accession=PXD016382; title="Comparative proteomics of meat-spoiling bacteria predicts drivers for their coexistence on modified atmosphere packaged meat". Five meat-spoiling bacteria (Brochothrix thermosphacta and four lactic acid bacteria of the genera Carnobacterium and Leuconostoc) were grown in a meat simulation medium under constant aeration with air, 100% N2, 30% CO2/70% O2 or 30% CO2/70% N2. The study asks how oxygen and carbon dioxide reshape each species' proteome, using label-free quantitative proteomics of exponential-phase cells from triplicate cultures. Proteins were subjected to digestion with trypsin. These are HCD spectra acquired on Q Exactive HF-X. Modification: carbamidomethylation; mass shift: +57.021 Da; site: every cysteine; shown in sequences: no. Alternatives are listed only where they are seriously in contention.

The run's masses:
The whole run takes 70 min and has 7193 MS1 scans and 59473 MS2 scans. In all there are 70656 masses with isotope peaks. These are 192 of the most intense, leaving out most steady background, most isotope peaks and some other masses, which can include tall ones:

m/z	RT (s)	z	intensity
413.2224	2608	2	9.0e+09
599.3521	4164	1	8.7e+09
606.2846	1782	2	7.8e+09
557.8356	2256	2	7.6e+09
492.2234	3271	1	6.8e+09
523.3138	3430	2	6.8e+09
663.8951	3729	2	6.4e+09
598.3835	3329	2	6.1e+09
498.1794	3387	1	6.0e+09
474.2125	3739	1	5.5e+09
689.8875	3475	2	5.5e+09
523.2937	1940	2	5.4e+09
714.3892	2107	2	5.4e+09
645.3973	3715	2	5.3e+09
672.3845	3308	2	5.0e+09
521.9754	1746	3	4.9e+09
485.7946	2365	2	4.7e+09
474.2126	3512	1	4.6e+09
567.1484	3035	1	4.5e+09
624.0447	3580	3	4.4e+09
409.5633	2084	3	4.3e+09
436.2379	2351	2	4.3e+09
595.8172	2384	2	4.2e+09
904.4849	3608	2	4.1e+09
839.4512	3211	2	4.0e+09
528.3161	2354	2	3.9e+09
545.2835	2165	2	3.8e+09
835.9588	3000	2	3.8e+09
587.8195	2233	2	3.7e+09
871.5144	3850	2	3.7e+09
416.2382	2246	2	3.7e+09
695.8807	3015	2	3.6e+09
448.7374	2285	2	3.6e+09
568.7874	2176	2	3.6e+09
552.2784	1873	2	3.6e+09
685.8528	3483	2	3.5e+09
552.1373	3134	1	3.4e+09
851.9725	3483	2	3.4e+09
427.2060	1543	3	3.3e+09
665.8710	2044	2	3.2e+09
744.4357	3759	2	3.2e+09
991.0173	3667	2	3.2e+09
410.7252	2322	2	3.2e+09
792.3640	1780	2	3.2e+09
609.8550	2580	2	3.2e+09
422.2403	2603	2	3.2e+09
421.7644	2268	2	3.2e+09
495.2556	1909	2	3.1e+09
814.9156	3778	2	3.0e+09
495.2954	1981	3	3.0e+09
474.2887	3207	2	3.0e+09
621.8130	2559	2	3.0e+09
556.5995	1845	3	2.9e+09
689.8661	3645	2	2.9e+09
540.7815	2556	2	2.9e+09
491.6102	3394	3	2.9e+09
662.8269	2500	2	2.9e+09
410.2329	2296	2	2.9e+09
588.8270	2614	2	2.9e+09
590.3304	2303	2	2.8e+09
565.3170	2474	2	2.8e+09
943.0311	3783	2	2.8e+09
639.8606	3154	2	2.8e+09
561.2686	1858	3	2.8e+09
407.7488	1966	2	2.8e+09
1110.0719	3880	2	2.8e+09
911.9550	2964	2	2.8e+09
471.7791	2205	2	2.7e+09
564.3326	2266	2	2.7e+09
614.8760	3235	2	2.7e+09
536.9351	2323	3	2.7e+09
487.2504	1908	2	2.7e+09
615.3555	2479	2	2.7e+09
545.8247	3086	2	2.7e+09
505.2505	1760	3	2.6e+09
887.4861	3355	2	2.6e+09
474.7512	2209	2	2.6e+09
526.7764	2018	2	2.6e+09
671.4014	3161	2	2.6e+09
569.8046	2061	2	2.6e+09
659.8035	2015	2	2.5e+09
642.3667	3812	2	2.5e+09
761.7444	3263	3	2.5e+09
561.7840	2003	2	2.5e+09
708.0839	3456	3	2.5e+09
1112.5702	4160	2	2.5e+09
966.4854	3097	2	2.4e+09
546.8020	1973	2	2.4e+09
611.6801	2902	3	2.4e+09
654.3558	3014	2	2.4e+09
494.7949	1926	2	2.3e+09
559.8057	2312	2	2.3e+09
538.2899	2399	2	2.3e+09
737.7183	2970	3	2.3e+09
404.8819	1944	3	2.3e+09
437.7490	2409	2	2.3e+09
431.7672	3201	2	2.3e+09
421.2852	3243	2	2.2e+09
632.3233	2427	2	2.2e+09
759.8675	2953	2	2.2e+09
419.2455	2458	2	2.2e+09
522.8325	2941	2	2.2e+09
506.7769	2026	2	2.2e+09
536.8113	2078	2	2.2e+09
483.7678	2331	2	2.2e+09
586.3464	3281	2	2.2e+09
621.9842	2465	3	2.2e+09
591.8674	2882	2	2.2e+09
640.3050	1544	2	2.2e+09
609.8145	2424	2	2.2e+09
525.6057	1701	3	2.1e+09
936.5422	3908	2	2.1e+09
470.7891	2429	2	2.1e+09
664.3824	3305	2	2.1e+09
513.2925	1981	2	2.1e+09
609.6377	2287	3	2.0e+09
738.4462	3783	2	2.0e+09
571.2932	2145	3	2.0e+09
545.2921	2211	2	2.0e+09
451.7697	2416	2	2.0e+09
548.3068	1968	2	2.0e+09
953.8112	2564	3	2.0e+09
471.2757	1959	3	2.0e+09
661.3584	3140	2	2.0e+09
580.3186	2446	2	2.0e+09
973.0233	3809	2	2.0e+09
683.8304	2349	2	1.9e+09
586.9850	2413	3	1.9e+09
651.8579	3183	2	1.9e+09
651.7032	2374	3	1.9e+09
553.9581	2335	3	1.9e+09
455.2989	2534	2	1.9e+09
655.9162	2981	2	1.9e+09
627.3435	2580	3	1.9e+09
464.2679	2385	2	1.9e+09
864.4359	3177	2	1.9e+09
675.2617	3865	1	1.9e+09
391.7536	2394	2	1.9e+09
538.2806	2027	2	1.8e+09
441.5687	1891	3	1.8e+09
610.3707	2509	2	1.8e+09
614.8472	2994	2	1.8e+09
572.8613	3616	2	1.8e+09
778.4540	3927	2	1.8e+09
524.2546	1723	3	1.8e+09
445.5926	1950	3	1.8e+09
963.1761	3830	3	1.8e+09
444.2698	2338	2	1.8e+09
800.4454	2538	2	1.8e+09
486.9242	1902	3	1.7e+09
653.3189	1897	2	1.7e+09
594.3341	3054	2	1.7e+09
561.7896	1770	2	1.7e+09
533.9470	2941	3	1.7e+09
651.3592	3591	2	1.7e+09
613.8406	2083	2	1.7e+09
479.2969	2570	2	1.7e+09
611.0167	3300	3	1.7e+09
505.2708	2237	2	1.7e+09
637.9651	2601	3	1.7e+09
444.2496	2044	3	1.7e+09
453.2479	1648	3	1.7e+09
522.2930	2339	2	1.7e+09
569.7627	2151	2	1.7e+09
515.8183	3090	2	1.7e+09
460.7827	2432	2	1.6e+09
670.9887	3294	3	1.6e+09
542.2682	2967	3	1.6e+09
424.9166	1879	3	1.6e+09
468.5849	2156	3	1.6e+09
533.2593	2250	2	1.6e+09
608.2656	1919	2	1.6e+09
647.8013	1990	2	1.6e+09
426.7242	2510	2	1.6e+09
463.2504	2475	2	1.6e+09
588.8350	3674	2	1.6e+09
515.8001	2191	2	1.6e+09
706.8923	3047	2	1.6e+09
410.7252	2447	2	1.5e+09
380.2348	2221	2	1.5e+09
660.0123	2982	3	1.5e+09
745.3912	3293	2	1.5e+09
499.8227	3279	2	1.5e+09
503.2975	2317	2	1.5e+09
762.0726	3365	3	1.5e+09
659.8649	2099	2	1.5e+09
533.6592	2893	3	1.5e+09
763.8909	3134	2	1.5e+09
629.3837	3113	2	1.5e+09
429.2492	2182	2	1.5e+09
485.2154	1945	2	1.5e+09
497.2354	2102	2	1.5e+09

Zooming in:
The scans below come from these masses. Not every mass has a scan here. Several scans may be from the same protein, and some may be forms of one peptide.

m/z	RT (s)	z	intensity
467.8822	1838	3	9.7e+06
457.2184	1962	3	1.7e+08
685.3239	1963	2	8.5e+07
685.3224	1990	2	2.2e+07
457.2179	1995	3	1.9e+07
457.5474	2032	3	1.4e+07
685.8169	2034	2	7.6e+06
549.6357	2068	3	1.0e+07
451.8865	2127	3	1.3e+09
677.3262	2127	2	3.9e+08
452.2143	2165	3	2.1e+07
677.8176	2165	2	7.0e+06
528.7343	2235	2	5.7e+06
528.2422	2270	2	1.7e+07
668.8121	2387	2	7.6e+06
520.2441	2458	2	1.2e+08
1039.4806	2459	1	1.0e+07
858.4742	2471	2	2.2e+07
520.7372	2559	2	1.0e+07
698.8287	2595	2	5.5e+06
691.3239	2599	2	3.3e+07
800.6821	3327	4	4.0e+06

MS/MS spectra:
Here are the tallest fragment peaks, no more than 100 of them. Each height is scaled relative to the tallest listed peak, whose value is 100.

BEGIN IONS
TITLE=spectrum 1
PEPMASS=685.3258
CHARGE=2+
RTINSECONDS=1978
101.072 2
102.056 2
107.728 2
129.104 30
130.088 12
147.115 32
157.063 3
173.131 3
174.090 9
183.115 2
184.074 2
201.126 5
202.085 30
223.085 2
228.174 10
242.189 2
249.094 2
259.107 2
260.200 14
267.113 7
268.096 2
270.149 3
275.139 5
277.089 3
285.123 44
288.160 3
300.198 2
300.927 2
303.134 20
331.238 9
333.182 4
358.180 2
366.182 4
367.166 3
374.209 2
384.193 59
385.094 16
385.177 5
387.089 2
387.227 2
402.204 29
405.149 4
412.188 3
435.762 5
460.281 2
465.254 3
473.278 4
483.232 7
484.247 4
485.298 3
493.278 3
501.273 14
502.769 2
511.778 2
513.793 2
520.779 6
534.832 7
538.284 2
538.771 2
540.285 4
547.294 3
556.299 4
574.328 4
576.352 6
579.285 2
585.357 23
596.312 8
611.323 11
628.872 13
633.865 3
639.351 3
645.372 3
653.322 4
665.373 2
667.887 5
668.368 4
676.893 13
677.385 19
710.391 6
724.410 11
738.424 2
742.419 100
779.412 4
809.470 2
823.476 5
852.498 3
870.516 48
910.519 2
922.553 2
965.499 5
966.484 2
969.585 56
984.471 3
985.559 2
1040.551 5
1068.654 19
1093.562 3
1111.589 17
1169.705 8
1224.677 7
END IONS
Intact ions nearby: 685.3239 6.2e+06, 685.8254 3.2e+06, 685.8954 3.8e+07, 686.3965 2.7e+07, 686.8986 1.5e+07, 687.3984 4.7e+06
Labelled peaks: y1 +K at 147.115; y3 +GE at 333.182; y6 +GFK at 665.373; y7 +N at 779.412; y8 +W at 965.499; y9 +Q at 1093.562; b2 +M[Oxidation]E at 277.089; b3 +Q at 405.149; y1-H2O at 129.104; y1-NH3 at 130.088; y9-H2O^2+ at 538.284; y9-NH3^2+ at 538.771; a2 at 249.094; p-CH4SO^2+ at 653.322; Q immonium at 101.072; E immonium at 102.056
Interpretation: M[Oxidation]EQWNGFKGEK [0.90]
Protein: Formate acetyltransferase (pflB, A0A2R8A076)

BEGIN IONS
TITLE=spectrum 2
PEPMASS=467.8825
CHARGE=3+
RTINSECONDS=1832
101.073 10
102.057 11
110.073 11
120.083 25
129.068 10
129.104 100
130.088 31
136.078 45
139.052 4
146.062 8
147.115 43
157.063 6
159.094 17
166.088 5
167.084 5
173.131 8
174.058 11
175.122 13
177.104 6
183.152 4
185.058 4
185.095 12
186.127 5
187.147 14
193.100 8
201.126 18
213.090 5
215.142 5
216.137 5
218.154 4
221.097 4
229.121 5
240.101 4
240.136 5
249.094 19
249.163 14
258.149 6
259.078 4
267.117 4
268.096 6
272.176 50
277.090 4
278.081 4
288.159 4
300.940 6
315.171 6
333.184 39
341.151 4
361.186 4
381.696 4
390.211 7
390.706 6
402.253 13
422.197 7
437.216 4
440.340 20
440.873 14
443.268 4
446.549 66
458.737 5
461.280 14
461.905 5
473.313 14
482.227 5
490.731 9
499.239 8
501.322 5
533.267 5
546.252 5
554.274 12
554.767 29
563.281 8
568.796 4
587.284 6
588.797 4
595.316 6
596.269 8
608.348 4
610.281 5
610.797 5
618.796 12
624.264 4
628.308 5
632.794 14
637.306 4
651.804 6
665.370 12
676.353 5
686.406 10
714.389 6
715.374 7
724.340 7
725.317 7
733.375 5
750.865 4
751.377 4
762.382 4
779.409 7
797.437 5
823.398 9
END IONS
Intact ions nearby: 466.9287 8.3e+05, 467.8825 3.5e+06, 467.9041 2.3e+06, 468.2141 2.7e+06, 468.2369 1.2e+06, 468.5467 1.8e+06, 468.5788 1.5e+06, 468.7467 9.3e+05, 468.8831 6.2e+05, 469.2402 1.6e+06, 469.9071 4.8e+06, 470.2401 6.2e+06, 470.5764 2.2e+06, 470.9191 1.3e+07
Compared with scan 1, this peptide measures about 31.99 Da heavier. Recurring here: that scan's b2, y1, y6 and y7.
Labelled peaks: y1 +K at 147.115; y4 +KGE at 461.280; y5 +F at 608.348; y6 +G at 665.370; y6^2+ at 333.184; y7 +N at 779.409; y7^2+ at 390.211; y8^2+ +W[Dioxidation] at 499.239; y9^2+ +Q at 563.281; b2 +M[Oxidation]E at 277.090; y1-H2O at 129.104; y1-NH3 at 130.088; y2-H2O at 258.149; y3-H2O at 315.171; y4-H2O at 443.268; y7-NH3 at 762.382; y7-NH3^2+ at 381.696; y8-NH3^2+ at 490.731; y9-H2O^2+ at 554.274; y9-NH3^2+ at 554.767; y10-H2O^2+ at 618.796; b2-CH4SO at 213.090; b2-H2O at 259.078; b3-CH4SO at 341.151; a2 at 249.094; p-CH4SO^3+ at 446.549; Q immonium at 101.073; E immonium at 102.057; F immonium at 120.083; W immonium at 159.094
Interpretation: M[Oxidation]EQW[Dioxidation]NGFKGEK [0.90]
Protein: Formate acetyltransferase (pflB, A0A2R8A076)

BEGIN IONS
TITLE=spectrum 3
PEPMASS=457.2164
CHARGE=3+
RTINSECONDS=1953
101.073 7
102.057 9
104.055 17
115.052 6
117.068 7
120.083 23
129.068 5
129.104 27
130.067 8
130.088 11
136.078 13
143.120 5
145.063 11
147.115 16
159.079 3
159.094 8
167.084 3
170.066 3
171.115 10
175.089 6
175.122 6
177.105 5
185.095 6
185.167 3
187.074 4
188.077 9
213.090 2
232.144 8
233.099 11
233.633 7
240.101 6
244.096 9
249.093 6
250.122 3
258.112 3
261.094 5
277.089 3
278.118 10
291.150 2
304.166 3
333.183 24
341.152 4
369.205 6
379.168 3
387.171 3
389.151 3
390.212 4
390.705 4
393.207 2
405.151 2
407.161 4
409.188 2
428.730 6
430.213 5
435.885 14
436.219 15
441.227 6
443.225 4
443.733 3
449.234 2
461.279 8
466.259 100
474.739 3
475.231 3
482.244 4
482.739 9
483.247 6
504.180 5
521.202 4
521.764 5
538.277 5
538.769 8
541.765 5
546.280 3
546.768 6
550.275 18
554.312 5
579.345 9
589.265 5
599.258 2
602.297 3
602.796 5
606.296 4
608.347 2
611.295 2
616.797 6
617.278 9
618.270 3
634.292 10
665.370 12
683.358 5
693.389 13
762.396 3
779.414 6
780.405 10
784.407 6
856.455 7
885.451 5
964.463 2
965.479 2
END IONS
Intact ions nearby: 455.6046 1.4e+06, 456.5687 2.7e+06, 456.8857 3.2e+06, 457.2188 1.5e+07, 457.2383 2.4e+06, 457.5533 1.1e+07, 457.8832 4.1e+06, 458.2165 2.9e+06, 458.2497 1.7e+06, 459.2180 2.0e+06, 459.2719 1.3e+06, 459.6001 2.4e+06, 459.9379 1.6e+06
The same neutral mass as scan 1, in a different charge state and at about the same time. Shared peaks include scan 1's b2, b3, y1, y3, y6 and y7.
Labelled peaks: y1 +K at 147.115; y3 +GE at 333.183; y4 +K at 461.279; y5 +F at 608.347; y6 +G at 665.370; y7 +N at 779.414; y7^2+ at 390.212; y8^2+ +W at 483.247; b2 +M[Oxidation]E at 277.089; b3 +Q at 405.151; y1-H2O at 129.104; y1-NH3 at 130.088; y2-NH3^2+ at 130.067; y7-NH3 at 762.396; y8-NH3^2+ at 474.739; y9-H2O^2+ at 538.277; y9-NH3^2+ at 538.769; y10-H2O^2+ at 602.796; b2-CH4SO at 213.090; b3-CH4SO at 341.152; a2 at 249.093; p-CH4SO^3+ at 435.885; Q immonium at 101.073; E immonium at 102.057; M immonium at 104.055; F immonium at 120.083; W immonium at 159.094; p-CH4SO^3+ iso1 at 436.219
Interpretation: M[Oxidation]EQWNGFKGEK [0.99]
Protein: Formate acetyltransferase (pflB, A0A2R8A076)

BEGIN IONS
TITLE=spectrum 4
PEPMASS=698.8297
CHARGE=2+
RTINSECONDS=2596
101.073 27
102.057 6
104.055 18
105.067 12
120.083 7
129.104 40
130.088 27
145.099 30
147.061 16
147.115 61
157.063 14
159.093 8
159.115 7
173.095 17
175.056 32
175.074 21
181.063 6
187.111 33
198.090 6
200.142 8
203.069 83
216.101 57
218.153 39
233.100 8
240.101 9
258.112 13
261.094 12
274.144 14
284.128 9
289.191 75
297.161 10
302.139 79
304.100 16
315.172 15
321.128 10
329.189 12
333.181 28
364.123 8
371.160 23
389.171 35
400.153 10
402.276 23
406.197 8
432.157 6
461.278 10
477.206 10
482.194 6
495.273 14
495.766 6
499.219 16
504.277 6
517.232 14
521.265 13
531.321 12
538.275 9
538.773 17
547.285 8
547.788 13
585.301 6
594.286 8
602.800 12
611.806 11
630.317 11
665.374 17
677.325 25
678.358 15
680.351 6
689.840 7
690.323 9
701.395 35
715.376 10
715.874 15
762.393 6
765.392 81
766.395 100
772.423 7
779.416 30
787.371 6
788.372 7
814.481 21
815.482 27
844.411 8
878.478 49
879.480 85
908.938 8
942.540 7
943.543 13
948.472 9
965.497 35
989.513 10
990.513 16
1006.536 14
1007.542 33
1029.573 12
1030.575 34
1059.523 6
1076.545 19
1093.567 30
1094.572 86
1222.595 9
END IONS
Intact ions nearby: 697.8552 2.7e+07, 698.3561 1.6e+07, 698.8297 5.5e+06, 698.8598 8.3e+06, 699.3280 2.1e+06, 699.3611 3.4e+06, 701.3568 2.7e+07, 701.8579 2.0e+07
Compared with scan 1, the neutral mass is about 27.01 Da heavier. Shared peaks include scan 1's y1, y3, y6, y7, y8 and y9. Moved by the same mass: scan 1's b2 to 304.100, b3 to 432.157.
Labelled peaks: y1 +K at 147.115; y3 +GE at 333.181; y4 +K at 461.278; y6 +GF at 665.374; y7 +N at 779.416; y8 +W at 965.497; y9 +Q at 1093.567; y9^2+ at 547.285; y10 +E at 1222.595; y10^2+ at 611.806; b1 +[Carbamyl]-M at 175.056; b2 +E at 304.100; b3 +Q at 432.157; y1-H2O at 129.104; y1-NH3 at 130.088; y3-H2O at 315.172; y7-NH3 at 762.393; y8-NH3 at 948.472; y9-H2O^2+ at 538.275; y9-NH3^2+ at 538.773; y10-H2O^2+ at 602.800; a1 at 147.061; Q immonium at 101.073; E immonium at 102.057; M immonium at 104.055; F immonium at 120.083; W immonium at 159.093
Interpretation: [Carbamyl]-MEQWNGFKGEK [0.85]
Protein: Formate acetyltransferase (pflB, A0A2R8A076)

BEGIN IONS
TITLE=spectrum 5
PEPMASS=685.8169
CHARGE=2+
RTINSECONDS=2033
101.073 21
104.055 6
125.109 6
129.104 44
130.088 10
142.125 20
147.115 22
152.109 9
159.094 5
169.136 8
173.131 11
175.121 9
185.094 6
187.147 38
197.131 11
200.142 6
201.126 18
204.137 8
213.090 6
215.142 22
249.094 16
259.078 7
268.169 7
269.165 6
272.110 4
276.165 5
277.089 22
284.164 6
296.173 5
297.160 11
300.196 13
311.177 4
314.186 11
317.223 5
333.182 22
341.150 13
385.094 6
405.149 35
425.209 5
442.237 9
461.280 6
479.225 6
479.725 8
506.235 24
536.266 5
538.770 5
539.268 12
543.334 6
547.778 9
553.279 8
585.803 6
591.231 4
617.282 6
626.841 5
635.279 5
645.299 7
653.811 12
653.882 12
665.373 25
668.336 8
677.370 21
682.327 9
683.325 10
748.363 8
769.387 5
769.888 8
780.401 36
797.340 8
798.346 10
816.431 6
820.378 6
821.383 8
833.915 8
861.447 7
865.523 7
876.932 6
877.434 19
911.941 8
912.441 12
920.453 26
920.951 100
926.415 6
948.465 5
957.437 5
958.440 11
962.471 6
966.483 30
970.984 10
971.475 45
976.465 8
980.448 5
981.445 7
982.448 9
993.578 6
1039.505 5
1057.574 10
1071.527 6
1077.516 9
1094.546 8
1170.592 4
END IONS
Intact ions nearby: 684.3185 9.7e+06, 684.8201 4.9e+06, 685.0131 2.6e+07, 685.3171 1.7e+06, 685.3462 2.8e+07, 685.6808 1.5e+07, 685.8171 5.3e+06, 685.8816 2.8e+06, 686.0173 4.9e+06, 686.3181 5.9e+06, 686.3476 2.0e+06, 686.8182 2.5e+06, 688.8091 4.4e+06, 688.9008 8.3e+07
Relative to scan 1, the neutral mass is about 0.98 Da heavier. Shared peaks include that scan's b2, b3, y1, y3 and y6. Shifted by that mass: that scan's y7 to 780.401, y8 to 966.483, y9 to 1094.546.
Labelled peaks: y1 +K at 147.115; y3 +GE at 333.182; y4 +K at 461.280; y6 +GF at 665.373; y7 +N[Deamidated] at 780.401; y8 +W at 966.483; y9 +Q at 1094.546; y9^2+ at 547.778; b2 +M[Oxidation]E at 277.089; b3 +Q at 405.149; b4 +W at 591.231; y1-H2O at 129.104; y1-NH3 at 130.088; y8-H2O at 948.465; y9-NH3 at 1077.516; y9-H2O^2+ at 538.770; b2-CH4SO at 213.090; b2-H2O at 259.078; b3-CH4SO at 341.150; a2 at 249.094; Q immonium at 101.073; M immonium at 104.055; W immonium at 159.094
Interpretation: M[Oxidation]EQWN[Deamidated]GFKGEK [0.99]
Protein: Formate acetyltransferase (pflB, A0A2R8A076)

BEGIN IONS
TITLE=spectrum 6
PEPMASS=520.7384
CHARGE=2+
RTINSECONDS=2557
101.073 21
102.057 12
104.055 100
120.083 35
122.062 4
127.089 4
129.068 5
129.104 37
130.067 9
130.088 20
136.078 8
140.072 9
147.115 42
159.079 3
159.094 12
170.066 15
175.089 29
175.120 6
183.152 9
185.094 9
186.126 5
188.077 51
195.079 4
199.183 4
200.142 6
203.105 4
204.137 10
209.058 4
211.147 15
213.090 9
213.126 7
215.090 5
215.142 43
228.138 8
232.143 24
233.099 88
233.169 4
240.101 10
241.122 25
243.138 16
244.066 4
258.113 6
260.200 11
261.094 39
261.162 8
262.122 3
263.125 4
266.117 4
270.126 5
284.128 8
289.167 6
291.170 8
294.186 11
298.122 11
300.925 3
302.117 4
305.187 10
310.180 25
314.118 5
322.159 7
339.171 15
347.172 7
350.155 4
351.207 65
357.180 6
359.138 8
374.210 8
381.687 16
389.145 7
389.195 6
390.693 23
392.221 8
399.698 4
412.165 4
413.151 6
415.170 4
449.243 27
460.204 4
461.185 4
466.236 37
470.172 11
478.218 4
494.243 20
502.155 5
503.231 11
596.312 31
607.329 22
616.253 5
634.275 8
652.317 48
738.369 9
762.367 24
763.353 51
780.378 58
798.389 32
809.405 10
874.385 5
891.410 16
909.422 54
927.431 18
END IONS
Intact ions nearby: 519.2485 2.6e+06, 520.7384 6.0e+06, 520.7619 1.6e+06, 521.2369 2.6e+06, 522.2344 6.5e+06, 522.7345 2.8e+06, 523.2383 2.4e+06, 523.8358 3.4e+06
Labelled peaks: y1 +K at 147.115; y2 +F at 294.186; y3 +G at 351.207; y4 +N[Deamidated] at 466.236; y5 +W at 652.317; y6 +Q at 780.378; y6^2+ at 390.693; y7 +E at 909.422; b2 +ME at 261.094; y1-H2O at 129.104; y1-NH3 at 130.088; y6-NH3 at 763.353; y7-H2O at 891.410; a2 at 233.099; EQ-H2O internal at 240.101; EQ internal at 258.113; WN[Deamidated] internal at 302.117; WN[Deamidated]G internal at 359.138; Q immonium at 101.073; E immonium at 102.057; M immonium at 104.055; F immonium at 120.083; W immonium at 159.094
Interpretation: MEQWN[Deamidated]GFK [0.99]
Protein: Formate acetyltransferase (pflB, A0A2R8A076)

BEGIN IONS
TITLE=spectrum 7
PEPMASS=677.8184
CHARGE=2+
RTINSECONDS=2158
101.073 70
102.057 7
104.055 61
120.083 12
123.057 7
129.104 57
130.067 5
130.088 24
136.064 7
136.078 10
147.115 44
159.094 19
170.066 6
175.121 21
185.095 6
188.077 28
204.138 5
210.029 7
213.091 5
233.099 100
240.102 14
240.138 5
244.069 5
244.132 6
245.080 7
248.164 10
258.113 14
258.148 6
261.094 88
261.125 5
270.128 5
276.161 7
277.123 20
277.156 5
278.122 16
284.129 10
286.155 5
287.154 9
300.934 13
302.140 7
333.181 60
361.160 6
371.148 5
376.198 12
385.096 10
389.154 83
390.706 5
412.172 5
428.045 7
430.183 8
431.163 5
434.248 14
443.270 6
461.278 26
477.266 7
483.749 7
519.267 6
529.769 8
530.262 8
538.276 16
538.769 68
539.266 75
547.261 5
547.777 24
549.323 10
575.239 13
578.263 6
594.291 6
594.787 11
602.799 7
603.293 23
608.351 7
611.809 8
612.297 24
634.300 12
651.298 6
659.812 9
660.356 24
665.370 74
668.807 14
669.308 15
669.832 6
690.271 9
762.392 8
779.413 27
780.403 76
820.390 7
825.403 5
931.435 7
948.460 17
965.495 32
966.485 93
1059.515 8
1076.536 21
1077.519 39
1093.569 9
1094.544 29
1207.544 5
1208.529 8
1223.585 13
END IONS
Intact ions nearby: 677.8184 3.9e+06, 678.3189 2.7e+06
Against scan 5, this peptide measures about 16.00 Da lighter. Recurring here: scan 5's y1, y3, y4, y6, y7, y8, y9 and y9^2+. Moved by the same mass: that scan's b2 to 261.094, b3 to 389.154, b4 to 575.239.
Labelled peaks: y1 +K at 147.115; y2 +E at 276.161; y3 +G at 333.181; y4 +K at 461.278; y5 +F at 608.351; y6 +G at 665.370; y7 +N[Deamidated] at 780.403; y7^2+ at 390.706; y8 +W at 966.485; y8^2+ at 483.749; y9 +Q at 1094.544; y9^2+ at 547.777; y10 +E at 1223.585; y10^2+ at 612.297; b2 +ME at 261.094; b3 +Q at 389.154; b4 +W at 575.239; b5 +N[Deamidated] at 690.271; b10 at 1208.529; y1-H2O at 129.104; y1-NH3 at 130.088; y2-H2O at 258.148; y4-H2O at 443.270; y7-H2O at 762.392; y9-H2O at 1076.536; y9-NH3 at 1077.519; y9-H2O^2+ at 538.769; y9-NH3^2+ at 539.266; y10-H2O^2+ at 603.293; b3-H2O at 371.148; a2 at 233.099; a3 at 361.160; p-H2O^2+ at 668.807; p-NH3^2+ at 669.308; EQ-H2O internal at 240.102; EQ internal at 258.113; Q immonium at 101.073; E immonium at 102.057; M immonium at 104.055; F immonium at 120.083; W immonium at 159.094
Interpretation: MEQWN[Deamidated]GFKGEK [0.99]
Protein: Formate acetyltransferase (pflB, A0A2R8A076)

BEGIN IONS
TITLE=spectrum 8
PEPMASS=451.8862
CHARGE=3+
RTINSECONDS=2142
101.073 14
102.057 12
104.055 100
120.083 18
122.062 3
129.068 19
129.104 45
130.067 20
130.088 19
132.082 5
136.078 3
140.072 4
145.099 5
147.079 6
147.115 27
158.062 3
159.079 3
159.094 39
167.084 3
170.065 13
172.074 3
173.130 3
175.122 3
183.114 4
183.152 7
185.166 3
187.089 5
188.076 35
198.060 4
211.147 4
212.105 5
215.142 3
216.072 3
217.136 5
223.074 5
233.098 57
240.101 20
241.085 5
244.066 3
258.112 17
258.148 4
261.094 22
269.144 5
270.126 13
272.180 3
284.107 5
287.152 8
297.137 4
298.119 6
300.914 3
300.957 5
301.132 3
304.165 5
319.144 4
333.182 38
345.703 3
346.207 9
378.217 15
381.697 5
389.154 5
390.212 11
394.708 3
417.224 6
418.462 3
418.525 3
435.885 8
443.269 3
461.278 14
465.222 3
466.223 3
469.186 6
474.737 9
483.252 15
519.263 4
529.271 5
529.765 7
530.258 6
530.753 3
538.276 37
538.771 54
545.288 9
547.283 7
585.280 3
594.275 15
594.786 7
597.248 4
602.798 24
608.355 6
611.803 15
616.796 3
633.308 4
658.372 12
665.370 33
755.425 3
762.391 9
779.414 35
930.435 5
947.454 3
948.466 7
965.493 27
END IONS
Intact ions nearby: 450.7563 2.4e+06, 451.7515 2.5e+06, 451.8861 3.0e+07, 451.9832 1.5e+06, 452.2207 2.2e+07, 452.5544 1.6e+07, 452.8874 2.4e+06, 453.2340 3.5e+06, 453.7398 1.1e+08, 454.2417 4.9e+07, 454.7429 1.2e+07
Compared with scan 7, the neutral mass is about 0.99 Da lighter. Recurring here: scan 7's b2, b3, y1, y3, y4 and y6. Moved by the same mass, divided by the ion's charge: that scan's y7 to 779.414, y7^2+ to 390.212, y8 to 965.493, y8^2+ to 483.252, y9^2+ to 547.283.
Labelled peaks: y1 +K at 147.115; y3 +GE at 333.182; y4 +K at 461.278; y6 +GF at 665.370; y7 +N at 779.414; y7^2+ at 390.212; y8 +W at 965.493; y8^2+ at 483.252; y9^2+ +Q at 547.283; y10^2+ +E at 611.803; b2 +ME at 261.094; b3 +Q at 389.154; y1-H2O at 129.104; y1-NH3 at 130.088; y2-H2O at 258.148; y4-H2O at 443.269; y7-NH3 at 762.391; y7-NH3^2+ at 381.697; y8-NH3 at 948.466; y8-NH3^2+ at 474.737; y9-H2O^2+ at 538.276; y9-NH3^2+ at 538.771; y10-H2O^2+ at 602.798; a2 at 233.098; NG internal at 172.074; EQ-H2O internal at 240.101; EQ internal at 258.112; WN internal at 301.132; NGF internal at 319.144; Q immonium at 101.073; E immonium at 102.057; M immonium at 104.055; F immonium at 120.083; W immonium at 159.094
Interpretation: MEQWNGFKGEK [0.99]
Protein: Formate acetyltransferase (pflB, A0A2R8A076)

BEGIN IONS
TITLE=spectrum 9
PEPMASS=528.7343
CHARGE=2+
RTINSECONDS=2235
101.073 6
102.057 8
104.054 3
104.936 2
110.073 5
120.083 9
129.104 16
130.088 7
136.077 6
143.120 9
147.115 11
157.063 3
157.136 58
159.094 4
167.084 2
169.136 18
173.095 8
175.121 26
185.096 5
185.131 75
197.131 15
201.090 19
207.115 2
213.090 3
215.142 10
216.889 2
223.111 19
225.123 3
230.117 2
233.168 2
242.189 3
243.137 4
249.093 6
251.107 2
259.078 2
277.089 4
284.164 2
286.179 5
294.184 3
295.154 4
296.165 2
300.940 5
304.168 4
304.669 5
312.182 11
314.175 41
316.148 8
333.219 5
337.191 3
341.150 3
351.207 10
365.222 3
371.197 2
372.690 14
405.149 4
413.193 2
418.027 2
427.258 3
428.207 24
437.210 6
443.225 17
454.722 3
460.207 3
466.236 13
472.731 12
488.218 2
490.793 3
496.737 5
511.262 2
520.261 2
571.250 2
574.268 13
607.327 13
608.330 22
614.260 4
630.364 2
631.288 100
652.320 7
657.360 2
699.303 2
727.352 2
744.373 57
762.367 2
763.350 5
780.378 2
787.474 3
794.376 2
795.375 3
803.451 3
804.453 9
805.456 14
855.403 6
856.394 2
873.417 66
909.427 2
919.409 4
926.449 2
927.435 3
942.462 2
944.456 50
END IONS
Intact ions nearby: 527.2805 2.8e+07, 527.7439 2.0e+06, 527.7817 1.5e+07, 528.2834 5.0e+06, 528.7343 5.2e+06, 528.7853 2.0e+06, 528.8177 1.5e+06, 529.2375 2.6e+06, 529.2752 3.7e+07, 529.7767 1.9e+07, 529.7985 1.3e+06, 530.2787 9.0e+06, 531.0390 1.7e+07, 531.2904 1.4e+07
Relative to scan 6, the neutral mass is about 15.99 Da heavier. Shared peaks include that scan's y1, y2, y3, y4, y5, y6 and y7. Moved by the same mass: that scan's b2 to 277.089.
Labelled peaks: y1 +K at 147.115; y2 +F at 294.184; y3 +G at 351.207; y4 +N[Deamidated] at 466.236; y5 +W at 652.320; y6 +Q at 780.378; y7 +E at 909.427; b2 +M[Oxidation]E at 277.089; b3 +Q at 405.149; y1-H2O at 129.104; y1-NH3 at 130.088; y6-NH3 at 763.350; b2-CH4SO at 213.090; b2-H2O at 259.078; b3-CH4SO at 341.150; a2 at 249.093; p-CH4SO^2+ at 496.737; Q immonium at 101.073; E immonium at 102.057; M immonium at 104.054; F immonium at 120.083; W immonium at 159.094
Interpretation: M[Oxidation]EQWN[Deamidated]GFK [0.90]
Protein: Formate acetyltransferase (pflB, A0A2R8A076)

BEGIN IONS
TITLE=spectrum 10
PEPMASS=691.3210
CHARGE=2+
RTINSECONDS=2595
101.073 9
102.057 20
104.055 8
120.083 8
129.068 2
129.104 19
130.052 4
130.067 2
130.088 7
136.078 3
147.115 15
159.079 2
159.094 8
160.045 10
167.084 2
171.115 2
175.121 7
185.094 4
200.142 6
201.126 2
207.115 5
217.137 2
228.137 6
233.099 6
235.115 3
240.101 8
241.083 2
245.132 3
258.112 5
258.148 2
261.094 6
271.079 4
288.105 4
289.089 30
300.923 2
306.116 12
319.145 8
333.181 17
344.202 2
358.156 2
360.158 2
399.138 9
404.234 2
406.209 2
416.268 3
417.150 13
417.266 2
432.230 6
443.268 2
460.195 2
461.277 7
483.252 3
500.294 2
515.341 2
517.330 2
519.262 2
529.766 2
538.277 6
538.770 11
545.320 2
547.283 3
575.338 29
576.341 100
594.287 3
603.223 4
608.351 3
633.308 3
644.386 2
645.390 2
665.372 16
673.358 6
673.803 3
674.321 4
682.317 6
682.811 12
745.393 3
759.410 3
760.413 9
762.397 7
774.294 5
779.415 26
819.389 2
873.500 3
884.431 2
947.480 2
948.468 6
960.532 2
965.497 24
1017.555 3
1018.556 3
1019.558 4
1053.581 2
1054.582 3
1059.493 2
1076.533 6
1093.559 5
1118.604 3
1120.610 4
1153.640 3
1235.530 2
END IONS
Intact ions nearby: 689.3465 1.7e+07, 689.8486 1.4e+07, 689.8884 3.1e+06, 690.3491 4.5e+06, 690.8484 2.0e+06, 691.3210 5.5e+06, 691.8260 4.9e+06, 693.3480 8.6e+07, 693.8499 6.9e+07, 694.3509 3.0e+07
Against scan 8, this peptide measures about 27.99 Da heavier. Recurring here: that scan's y1, y3, y4, y6, y7, y8, y8^2+ and y9^2+. Moved by the same mass: scan 8's b2 to 289.089, b3 to 417.150.
Labelled peaks: y1 +K at 147.115; y3 +GE at 333.181; y4 +K at 461.277; y5 +F at 608.351; y6 +G at 665.372; y7 +N at 779.415; y8 +W at 965.497; y8^2+ at 483.252; y9 +Q at 1093.559; y9^2+ at 547.283; b1 +[Formyl]-M at 160.045; b2 +E at 289.089; b3 +Q at 417.150; b6 +WNG at 774.294; b10 at 1235.530; y1-H2O at 129.104; y1-NH3 at 130.088; y2-H2O at 258.148; y4-H2O at 443.268; y8-H2O at 947.480; y8-NH3 at 948.468; y9-NH3 at 1076.533; y9-H2O^2+ at 538.277; y9-NH3^2+ at 538.770; b2-H2O at 271.079; b3-H2O at 399.138; a2 at 261.094; p-H2O^2+ at 682.317; p-NH3^2+ at 682.811; EQ-H2O internal at 240.101; EQ internal at 258.112; NGF internal at 319.145; WNG internal at 358.156; Q immonium at 101.073; E immonium at 102.057; M immonium at 104.055; F immonium at 120.083; W immonium at 159.094
Interpretation: [Formyl]-MEQWNGFKGEK [0.80]
Protein: Formate acetyltransferase (pflB, A0A2R8A076), if the peptide is right

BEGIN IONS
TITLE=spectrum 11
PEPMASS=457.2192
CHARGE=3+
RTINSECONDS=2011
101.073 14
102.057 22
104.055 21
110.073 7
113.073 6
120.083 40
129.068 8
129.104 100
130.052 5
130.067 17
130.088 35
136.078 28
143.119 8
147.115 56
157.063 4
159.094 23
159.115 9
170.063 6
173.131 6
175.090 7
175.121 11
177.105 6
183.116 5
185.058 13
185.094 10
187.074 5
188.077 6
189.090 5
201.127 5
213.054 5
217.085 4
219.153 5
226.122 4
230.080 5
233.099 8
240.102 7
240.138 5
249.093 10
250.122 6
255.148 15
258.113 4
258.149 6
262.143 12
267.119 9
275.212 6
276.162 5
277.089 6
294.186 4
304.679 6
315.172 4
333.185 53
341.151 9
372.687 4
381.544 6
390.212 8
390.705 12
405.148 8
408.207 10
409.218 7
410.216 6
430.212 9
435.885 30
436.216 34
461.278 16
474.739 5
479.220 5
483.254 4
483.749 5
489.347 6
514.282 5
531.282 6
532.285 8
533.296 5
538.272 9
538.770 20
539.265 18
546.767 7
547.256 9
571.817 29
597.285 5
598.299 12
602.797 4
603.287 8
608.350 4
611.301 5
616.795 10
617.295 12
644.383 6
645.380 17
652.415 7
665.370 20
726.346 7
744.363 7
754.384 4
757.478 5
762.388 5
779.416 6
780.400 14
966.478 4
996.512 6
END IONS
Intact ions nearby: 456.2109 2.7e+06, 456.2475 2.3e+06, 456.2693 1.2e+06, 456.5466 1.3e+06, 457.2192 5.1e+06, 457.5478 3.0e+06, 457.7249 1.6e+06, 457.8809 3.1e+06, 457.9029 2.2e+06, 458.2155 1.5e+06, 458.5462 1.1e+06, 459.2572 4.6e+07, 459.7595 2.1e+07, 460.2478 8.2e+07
Same neutral mass as scan 1, in a different charge state. Shared peaks include that scan's b2, b3, y1, y6 and y7.
Labelled peaks: y1 +K at 147.115; y2 +E at 276.162; y4 +KG at 461.278; y5 +F at 608.350; y5^2+ at 304.679; y6 +G at 665.370; y6^2+ at 333.185; y7 +N at 779.416; y7^2+ at 390.212; y8^2+ +W at 483.254; y10^3+ +EQ at 408.207; b2 +M[Oxidation]E at 277.089; b3 +Q at 405.148; y1-H2O at 129.104; y1-NH3 at 130.088; y2-H2O at 258.149; y2-NH3^2+ at 130.067; y3-H2O at 315.172; y7-NH3 at 762.388; y8-NH3^2+ at 474.739; y9-H2O^2+ at 538.272; y9-NH3^2+ at 538.770; y10-H2O^2+ at 602.797; y10-NH3^2+ at 603.287; b3-CH4SO at 341.151; a2 at 249.093; p-CH4SO^3+ at 435.885; Q immonium at 101.073; E immonium at 102.057; M immonium at 104.055; F immonium at 120.083; W immonium at 159.094; p-CH4SO^3+ iso1 at 436.216
Interpretation: M[Oxidation]EQWNGFKGEK [0.99]
Protein: Formate acetyltransferase (pflB, A0A2R8A076)

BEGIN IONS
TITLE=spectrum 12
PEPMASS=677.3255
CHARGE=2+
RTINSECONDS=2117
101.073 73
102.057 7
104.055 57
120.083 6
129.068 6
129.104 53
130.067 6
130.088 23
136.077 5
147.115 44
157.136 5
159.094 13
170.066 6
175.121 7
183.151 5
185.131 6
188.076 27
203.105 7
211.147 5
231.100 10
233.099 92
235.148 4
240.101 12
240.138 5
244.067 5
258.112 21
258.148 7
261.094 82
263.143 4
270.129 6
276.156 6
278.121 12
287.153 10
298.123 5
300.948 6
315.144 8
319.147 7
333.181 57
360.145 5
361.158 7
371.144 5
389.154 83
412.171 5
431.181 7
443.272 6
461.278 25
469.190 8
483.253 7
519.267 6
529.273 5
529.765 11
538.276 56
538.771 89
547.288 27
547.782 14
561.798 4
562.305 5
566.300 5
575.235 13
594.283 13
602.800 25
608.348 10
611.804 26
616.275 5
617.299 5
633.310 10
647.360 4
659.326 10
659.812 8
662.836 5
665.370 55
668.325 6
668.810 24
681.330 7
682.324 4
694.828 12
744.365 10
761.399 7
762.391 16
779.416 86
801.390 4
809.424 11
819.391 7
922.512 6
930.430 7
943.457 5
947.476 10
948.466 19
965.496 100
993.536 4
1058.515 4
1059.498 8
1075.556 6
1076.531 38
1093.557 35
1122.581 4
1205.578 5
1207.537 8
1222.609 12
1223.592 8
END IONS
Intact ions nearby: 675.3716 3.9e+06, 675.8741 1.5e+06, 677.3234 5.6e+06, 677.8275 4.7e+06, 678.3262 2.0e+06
The same neutral mass as scan 8, in a different charge state and at about the same time. Shared peaks include scan 8's y3, y4, y6, y7, y8, y8^2+, y9^2+ and y10^2+.
Labelled peaks: y1 +K at 147.115; y2 +E at 276.156; y3 +G at 333.181; y4 +K at 461.278; y5 +F at 608.348; y6 +G at 665.370; y7 +N at 779.416; y8 +W at 965.496; y8^2+ at 483.253; y9 +Q at 1093.557; y9^2+ at 547.288; y10 +E at 1222.609; y10^2+ at 611.804; b2 +ME at 261.094; b3 +Q at 389.154; b4 +W at 575.235; b10 at 1207.537; y1-H2O at 129.104; y1-NH3 at 130.088; y2-H2O at 258.148; y4-H2O at 443.272; y6-H2O at 647.360; y7-H2O at 761.399; y7-NH3 at 762.391; y8-NH3 at 948.466; y9-NH3 at 1076.531; y9-H2O^2+ at 538.276; y9-NH3^2+ at 538.771; y10-NH3 at 1205.578; y10-H2O^2+ at 602.800; b3-H2O at 371.144; a2 at 233.099; a3 at 361.158; p-H2O^2+ at 668.325; p-NH3^2+ at 668.810; EQ-H2O internal at 240.101; EQ internal at 258.112; NGF internal at 319.147; Q immonium at 101.073; E immonium at 102.057; M immonium at 104.055; F immonium at 120.083; W immonium at 159.094
Interpretation: MEQWNGFKGEK [0.99]
Protein: Formate acetyltransferase (pflB, A0A2R8A076)
Likely co-fragmented peptide: TEEALKDVYER [z=2] - y1 at 175.121; b2 at 231.100; b3 at 360.145; b4 at 431.181; y4 at 566.300; y5 at 681.330; y6 at 809.424; y7 at 922.512

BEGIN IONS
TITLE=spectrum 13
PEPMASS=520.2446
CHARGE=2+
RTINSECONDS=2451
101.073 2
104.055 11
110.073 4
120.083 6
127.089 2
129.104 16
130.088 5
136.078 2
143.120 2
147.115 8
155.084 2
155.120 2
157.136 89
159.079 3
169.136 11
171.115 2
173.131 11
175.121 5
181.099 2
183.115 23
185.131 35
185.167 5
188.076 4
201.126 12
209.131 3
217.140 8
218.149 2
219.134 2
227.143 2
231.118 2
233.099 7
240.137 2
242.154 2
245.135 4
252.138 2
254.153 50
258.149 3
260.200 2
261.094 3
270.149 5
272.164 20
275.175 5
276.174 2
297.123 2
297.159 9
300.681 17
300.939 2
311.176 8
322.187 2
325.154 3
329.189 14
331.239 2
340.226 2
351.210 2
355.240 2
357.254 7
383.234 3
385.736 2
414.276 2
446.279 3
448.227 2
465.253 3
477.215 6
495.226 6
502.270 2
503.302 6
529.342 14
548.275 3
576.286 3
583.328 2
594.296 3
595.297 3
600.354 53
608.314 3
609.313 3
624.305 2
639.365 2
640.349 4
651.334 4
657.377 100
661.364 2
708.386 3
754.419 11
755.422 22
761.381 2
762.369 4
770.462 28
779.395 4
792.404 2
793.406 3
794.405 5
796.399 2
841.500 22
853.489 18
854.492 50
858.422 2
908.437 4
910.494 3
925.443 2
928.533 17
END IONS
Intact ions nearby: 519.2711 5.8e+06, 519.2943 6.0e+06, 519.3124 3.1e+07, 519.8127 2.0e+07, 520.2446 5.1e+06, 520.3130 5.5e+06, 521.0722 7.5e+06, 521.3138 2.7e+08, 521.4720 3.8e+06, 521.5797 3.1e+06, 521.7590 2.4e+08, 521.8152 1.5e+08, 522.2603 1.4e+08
Relative to scan 6, the neutral mass is about 0.99 Da lighter. Recurring here: that scan's b2, y1 and y3. Shifted by that mass: that scan's y4 to 465.253, y5 to 651.334, y6 to 779.395, y7 to 908.437.
Labelled peaks: y1 +K at 147.115; y3 +GF at 351.210; y4 +N at 465.253; y5 +W at 651.334; y6 +Q at 779.395; y7 +E at 908.437; b2 +ME at 261.094; y1-H2O at 129.104; y1-NH3 at 130.088; y2-H2O at 276.174; y4-NH3 at 448.227; y6-NH3 at 762.369; a2 at 233.099; Q immonium at 101.073; M immonium at 104.055; F immonium at 120.083
Interpretation: MEQWNGFK [0.90]
Protein: Formate acetyltransferase (pflB, A0A2R8A076)

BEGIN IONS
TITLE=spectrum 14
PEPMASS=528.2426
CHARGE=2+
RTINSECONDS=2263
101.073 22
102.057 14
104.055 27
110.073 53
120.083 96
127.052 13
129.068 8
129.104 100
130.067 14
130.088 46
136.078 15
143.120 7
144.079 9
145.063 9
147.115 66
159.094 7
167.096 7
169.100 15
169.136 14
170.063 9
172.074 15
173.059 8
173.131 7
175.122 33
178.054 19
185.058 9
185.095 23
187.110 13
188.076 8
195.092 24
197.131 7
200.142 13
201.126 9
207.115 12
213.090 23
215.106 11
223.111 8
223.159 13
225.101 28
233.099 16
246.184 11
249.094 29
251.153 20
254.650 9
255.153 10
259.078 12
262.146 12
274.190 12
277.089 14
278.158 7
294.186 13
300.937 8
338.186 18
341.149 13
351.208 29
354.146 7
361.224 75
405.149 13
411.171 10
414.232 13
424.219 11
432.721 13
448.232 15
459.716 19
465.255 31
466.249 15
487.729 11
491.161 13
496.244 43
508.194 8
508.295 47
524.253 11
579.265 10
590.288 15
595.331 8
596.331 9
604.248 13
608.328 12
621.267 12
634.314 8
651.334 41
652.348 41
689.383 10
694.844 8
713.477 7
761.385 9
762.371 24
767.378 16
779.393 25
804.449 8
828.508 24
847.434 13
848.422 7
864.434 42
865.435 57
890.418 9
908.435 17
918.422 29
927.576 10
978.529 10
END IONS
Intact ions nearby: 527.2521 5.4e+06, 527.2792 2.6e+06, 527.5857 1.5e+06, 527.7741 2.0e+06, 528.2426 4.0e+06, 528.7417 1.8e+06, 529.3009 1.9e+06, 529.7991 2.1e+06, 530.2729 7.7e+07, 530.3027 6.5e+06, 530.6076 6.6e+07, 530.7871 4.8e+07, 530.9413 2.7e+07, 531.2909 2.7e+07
Compared with scan 9, the neutral mass is about 0.98 Da lighter. Recurring here: scan 9's b2, b3, y1, y2 and y3. Moved by the same mass: scan 9's y4 to 465.255, y5 to 651.334, y6 to 779.393, y7 to 908.435.
Labelled peaks: y1 +K at 147.115; y2 +F at 294.186; y3 +G at 351.208; y4 +N at 465.255; y5 +W at 651.334; y6 +Q at 779.393; y7 +E at 908.435; b2 +M[Oxidation]E at 277.089; b3 +Q at 405.149; y1-H2O at 129.104; y1-NH3 at 130.088; y6-NH3 at 762.371; b2-CH4SO at 213.090; b2-H2O at 259.078; b3-CH4SO at 341.149; a2 at 249.094; p-CH4SO^2+ at 496.244; Q immonium at 101.073; E immonium at 102.057; M immonium at 104.055; F immonium at 120.083; W immonium at 159.094
Interpretation: M[Oxidation]EQWNGFK [0.99]
Protein: Formate acetyltransferase (pflB, A0A2R8A076)

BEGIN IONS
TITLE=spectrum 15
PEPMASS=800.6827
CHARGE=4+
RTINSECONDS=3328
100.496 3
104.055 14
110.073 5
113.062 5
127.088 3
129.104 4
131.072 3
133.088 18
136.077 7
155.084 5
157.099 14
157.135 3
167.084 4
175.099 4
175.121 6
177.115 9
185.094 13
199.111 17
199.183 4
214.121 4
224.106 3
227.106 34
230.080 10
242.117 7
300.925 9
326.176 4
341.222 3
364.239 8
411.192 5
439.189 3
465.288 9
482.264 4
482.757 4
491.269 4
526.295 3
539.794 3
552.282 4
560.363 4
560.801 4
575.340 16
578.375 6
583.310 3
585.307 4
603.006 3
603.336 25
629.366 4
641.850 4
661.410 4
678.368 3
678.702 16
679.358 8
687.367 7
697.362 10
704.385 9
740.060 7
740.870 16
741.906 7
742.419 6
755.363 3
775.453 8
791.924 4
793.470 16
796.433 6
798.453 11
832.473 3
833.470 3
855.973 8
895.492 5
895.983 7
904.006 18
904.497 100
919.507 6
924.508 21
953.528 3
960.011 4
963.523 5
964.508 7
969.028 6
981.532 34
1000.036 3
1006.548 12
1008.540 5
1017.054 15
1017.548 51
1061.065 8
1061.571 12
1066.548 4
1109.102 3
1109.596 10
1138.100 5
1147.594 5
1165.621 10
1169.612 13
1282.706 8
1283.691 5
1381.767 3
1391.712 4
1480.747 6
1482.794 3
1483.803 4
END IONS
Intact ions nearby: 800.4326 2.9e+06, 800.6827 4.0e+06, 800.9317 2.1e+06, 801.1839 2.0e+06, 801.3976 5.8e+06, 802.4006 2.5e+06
Labelled peaks: y1 +R at 175.121; y19^2+ at 1061.571; b3 +ILH at 364.239; b4 +T at 465.288; b5 +L at 578.375; b7 +TN at 793.470; b8 +M at 924.508; b9 +G at 981.532; b9^2+ at 491.269; b10^2+ +P at 539.794; b11 +S at 1165.621; b11^2+ at 583.310; b13 +PE at 1391.712; y16-H2O^2+ at 895.983; b5-H2O at 560.363; b6-H2O at 661.410; b7-H2O at 775.453; b9-H2O at 963.523; b9-NH3 at 964.508; b9-H2O^2+ at 482.264; b9-NH3^2+ at 482.757; b11-H2O at 1147.594; b19-NH3^2+ at 1006.548; a2 at 199.183; GPS-H2O internal at 224.106; GPS internal at 242.117; PSPE internal at 411.192; M immonium at 104.055; H immonium at 110.073; Y immonium at 136.077
Interpretation: ILHTLTNMGPSPEPNLTVLYSSKEPTGFR [0.90]
Protein: a variant or close relative of Formate acetyltransferase (pflB, A0A2R8A076)

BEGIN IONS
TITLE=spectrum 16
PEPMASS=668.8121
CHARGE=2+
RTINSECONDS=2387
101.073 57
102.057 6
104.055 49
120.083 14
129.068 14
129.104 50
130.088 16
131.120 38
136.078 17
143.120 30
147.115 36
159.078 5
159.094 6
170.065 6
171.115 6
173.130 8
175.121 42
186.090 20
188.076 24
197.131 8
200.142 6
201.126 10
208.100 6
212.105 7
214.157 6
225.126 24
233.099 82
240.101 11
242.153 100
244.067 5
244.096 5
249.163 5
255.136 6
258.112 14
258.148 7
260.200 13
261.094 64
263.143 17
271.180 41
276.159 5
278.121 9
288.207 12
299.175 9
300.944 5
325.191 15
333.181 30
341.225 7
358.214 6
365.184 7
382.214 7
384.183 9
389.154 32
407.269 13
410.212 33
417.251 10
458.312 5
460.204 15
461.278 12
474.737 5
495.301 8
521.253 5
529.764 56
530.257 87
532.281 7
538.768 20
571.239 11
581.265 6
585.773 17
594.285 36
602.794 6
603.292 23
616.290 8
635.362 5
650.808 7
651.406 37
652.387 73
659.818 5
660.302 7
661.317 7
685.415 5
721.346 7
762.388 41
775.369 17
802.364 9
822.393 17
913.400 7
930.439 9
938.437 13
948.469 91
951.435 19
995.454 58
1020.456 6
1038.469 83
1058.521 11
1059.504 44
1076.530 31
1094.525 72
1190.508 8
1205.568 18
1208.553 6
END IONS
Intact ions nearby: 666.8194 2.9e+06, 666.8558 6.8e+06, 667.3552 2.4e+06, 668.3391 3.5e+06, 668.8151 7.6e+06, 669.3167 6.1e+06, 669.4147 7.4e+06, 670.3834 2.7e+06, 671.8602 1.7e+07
Compared with scan 12, this peptide measures about 17.03 Da lighter. The peaks in common include scan 12's b2, b3, y1, y2, y3 and y4. Shifted by that mass, divided by the ion's charge: scan 12's b10 to 1190.508, y7 to 762.388, y8 to 948.469, y8^2+ to 474.737, y9 to 1076.530.
Labelled peaks: y1 +K at 147.115; y2 +E at 276.159; y3 +G at 333.181; y4 +K at 461.278; y7 +N[Ammonia-loss]GF at 762.388; y8 +W at 948.469; y8^2+ at 474.737; y9 +Q at 1076.530; y9^2+ at 538.768; y10 +E at 1205.568; y10^2+ at 603.292; b2 +ME at 261.094; b3 +Q at 389.154; b10 at 1190.508; y1-H2O at 129.104; y1-NH3 at 130.088; y2-H2O at 258.148; y9-H2O at 1058.521; y9-NH3 at 1059.504; y9-H2O^2+ at 529.764; y9-NH3^2+ at 530.257; y10-H2O^2+ at 594.285; a2 at 233.099; p-NH3^2+ at 660.302; Q immonium at 101.073; E immonium at 102.057; M immonium at 104.055; F immonium at 120.083; W immonium at 159.094
Interpretation: MEQWN[Ammonia-loss]GFKGEK [0.70]
Protein: Formate acetyltransferase (pflB, A0A2R8A076), if the peptide is right

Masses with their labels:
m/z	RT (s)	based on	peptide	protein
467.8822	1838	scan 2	M[Oxidation]EQW[Dioxidation]NGFKGEK	pflB
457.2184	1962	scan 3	M[Oxidation]EQWNGFKGEK	pflB
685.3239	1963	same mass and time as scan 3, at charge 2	M[Oxidation]EQWNGFKGEK	pflB
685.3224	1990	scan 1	M[Oxidation]EQWNGFKGEK	pflB
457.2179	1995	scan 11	M[Oxidation]EQWNGFKGEK	pflB
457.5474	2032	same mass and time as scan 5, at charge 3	M[Oxidation]EQWN[Deamidated]GFKGEK	pflB
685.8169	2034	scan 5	M[Oxidation]EQWN[Deamidated]GFKGEK	pflB
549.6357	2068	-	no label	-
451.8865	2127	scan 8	MEQWNGFKGEK	pflB
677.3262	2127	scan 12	MEQWNGFKGEK	pflB
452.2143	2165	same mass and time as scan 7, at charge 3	MEQWN[Deamidated]GFKGEK	pflB
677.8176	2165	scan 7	MEQWN[Deamidated]GFKGEK	pflB
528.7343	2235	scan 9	M[Oxidation]EQWN[Deamidated]GFK	pflB
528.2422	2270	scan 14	M[Oxidation]EQWNGFK	pflB
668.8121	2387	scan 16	MEQWN[Ammonia-loss]GFKGEK (uncertain)	pflB, if the peptide is right
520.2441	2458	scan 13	MEQWNGFK	pflB
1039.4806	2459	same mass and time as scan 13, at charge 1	MEQWNGFK	pflB
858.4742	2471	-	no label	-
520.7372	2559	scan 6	MEQWN[Deamidated]GFK	pflB
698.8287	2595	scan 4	[Carbamyl]-MEQWNGFKGEK	pflB
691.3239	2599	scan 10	[Formyl]-MEQWNGFKGEK (uncertain)	pflB, if the peptide is right
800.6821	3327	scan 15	ILHTLTNMGPSPEPNLTVLYSSKEPTGFR	a variant or close relative of pflB

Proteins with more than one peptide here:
- Scans 1, 2, 3, 4, 5, 6, 7, 8, 9, 11, 12, 13, 14 and 15: 3 peptides of Formate acetyltransferase (pflB, A0A2R8A076) or of its close relatives. Scans 10 and 16 may belong here too.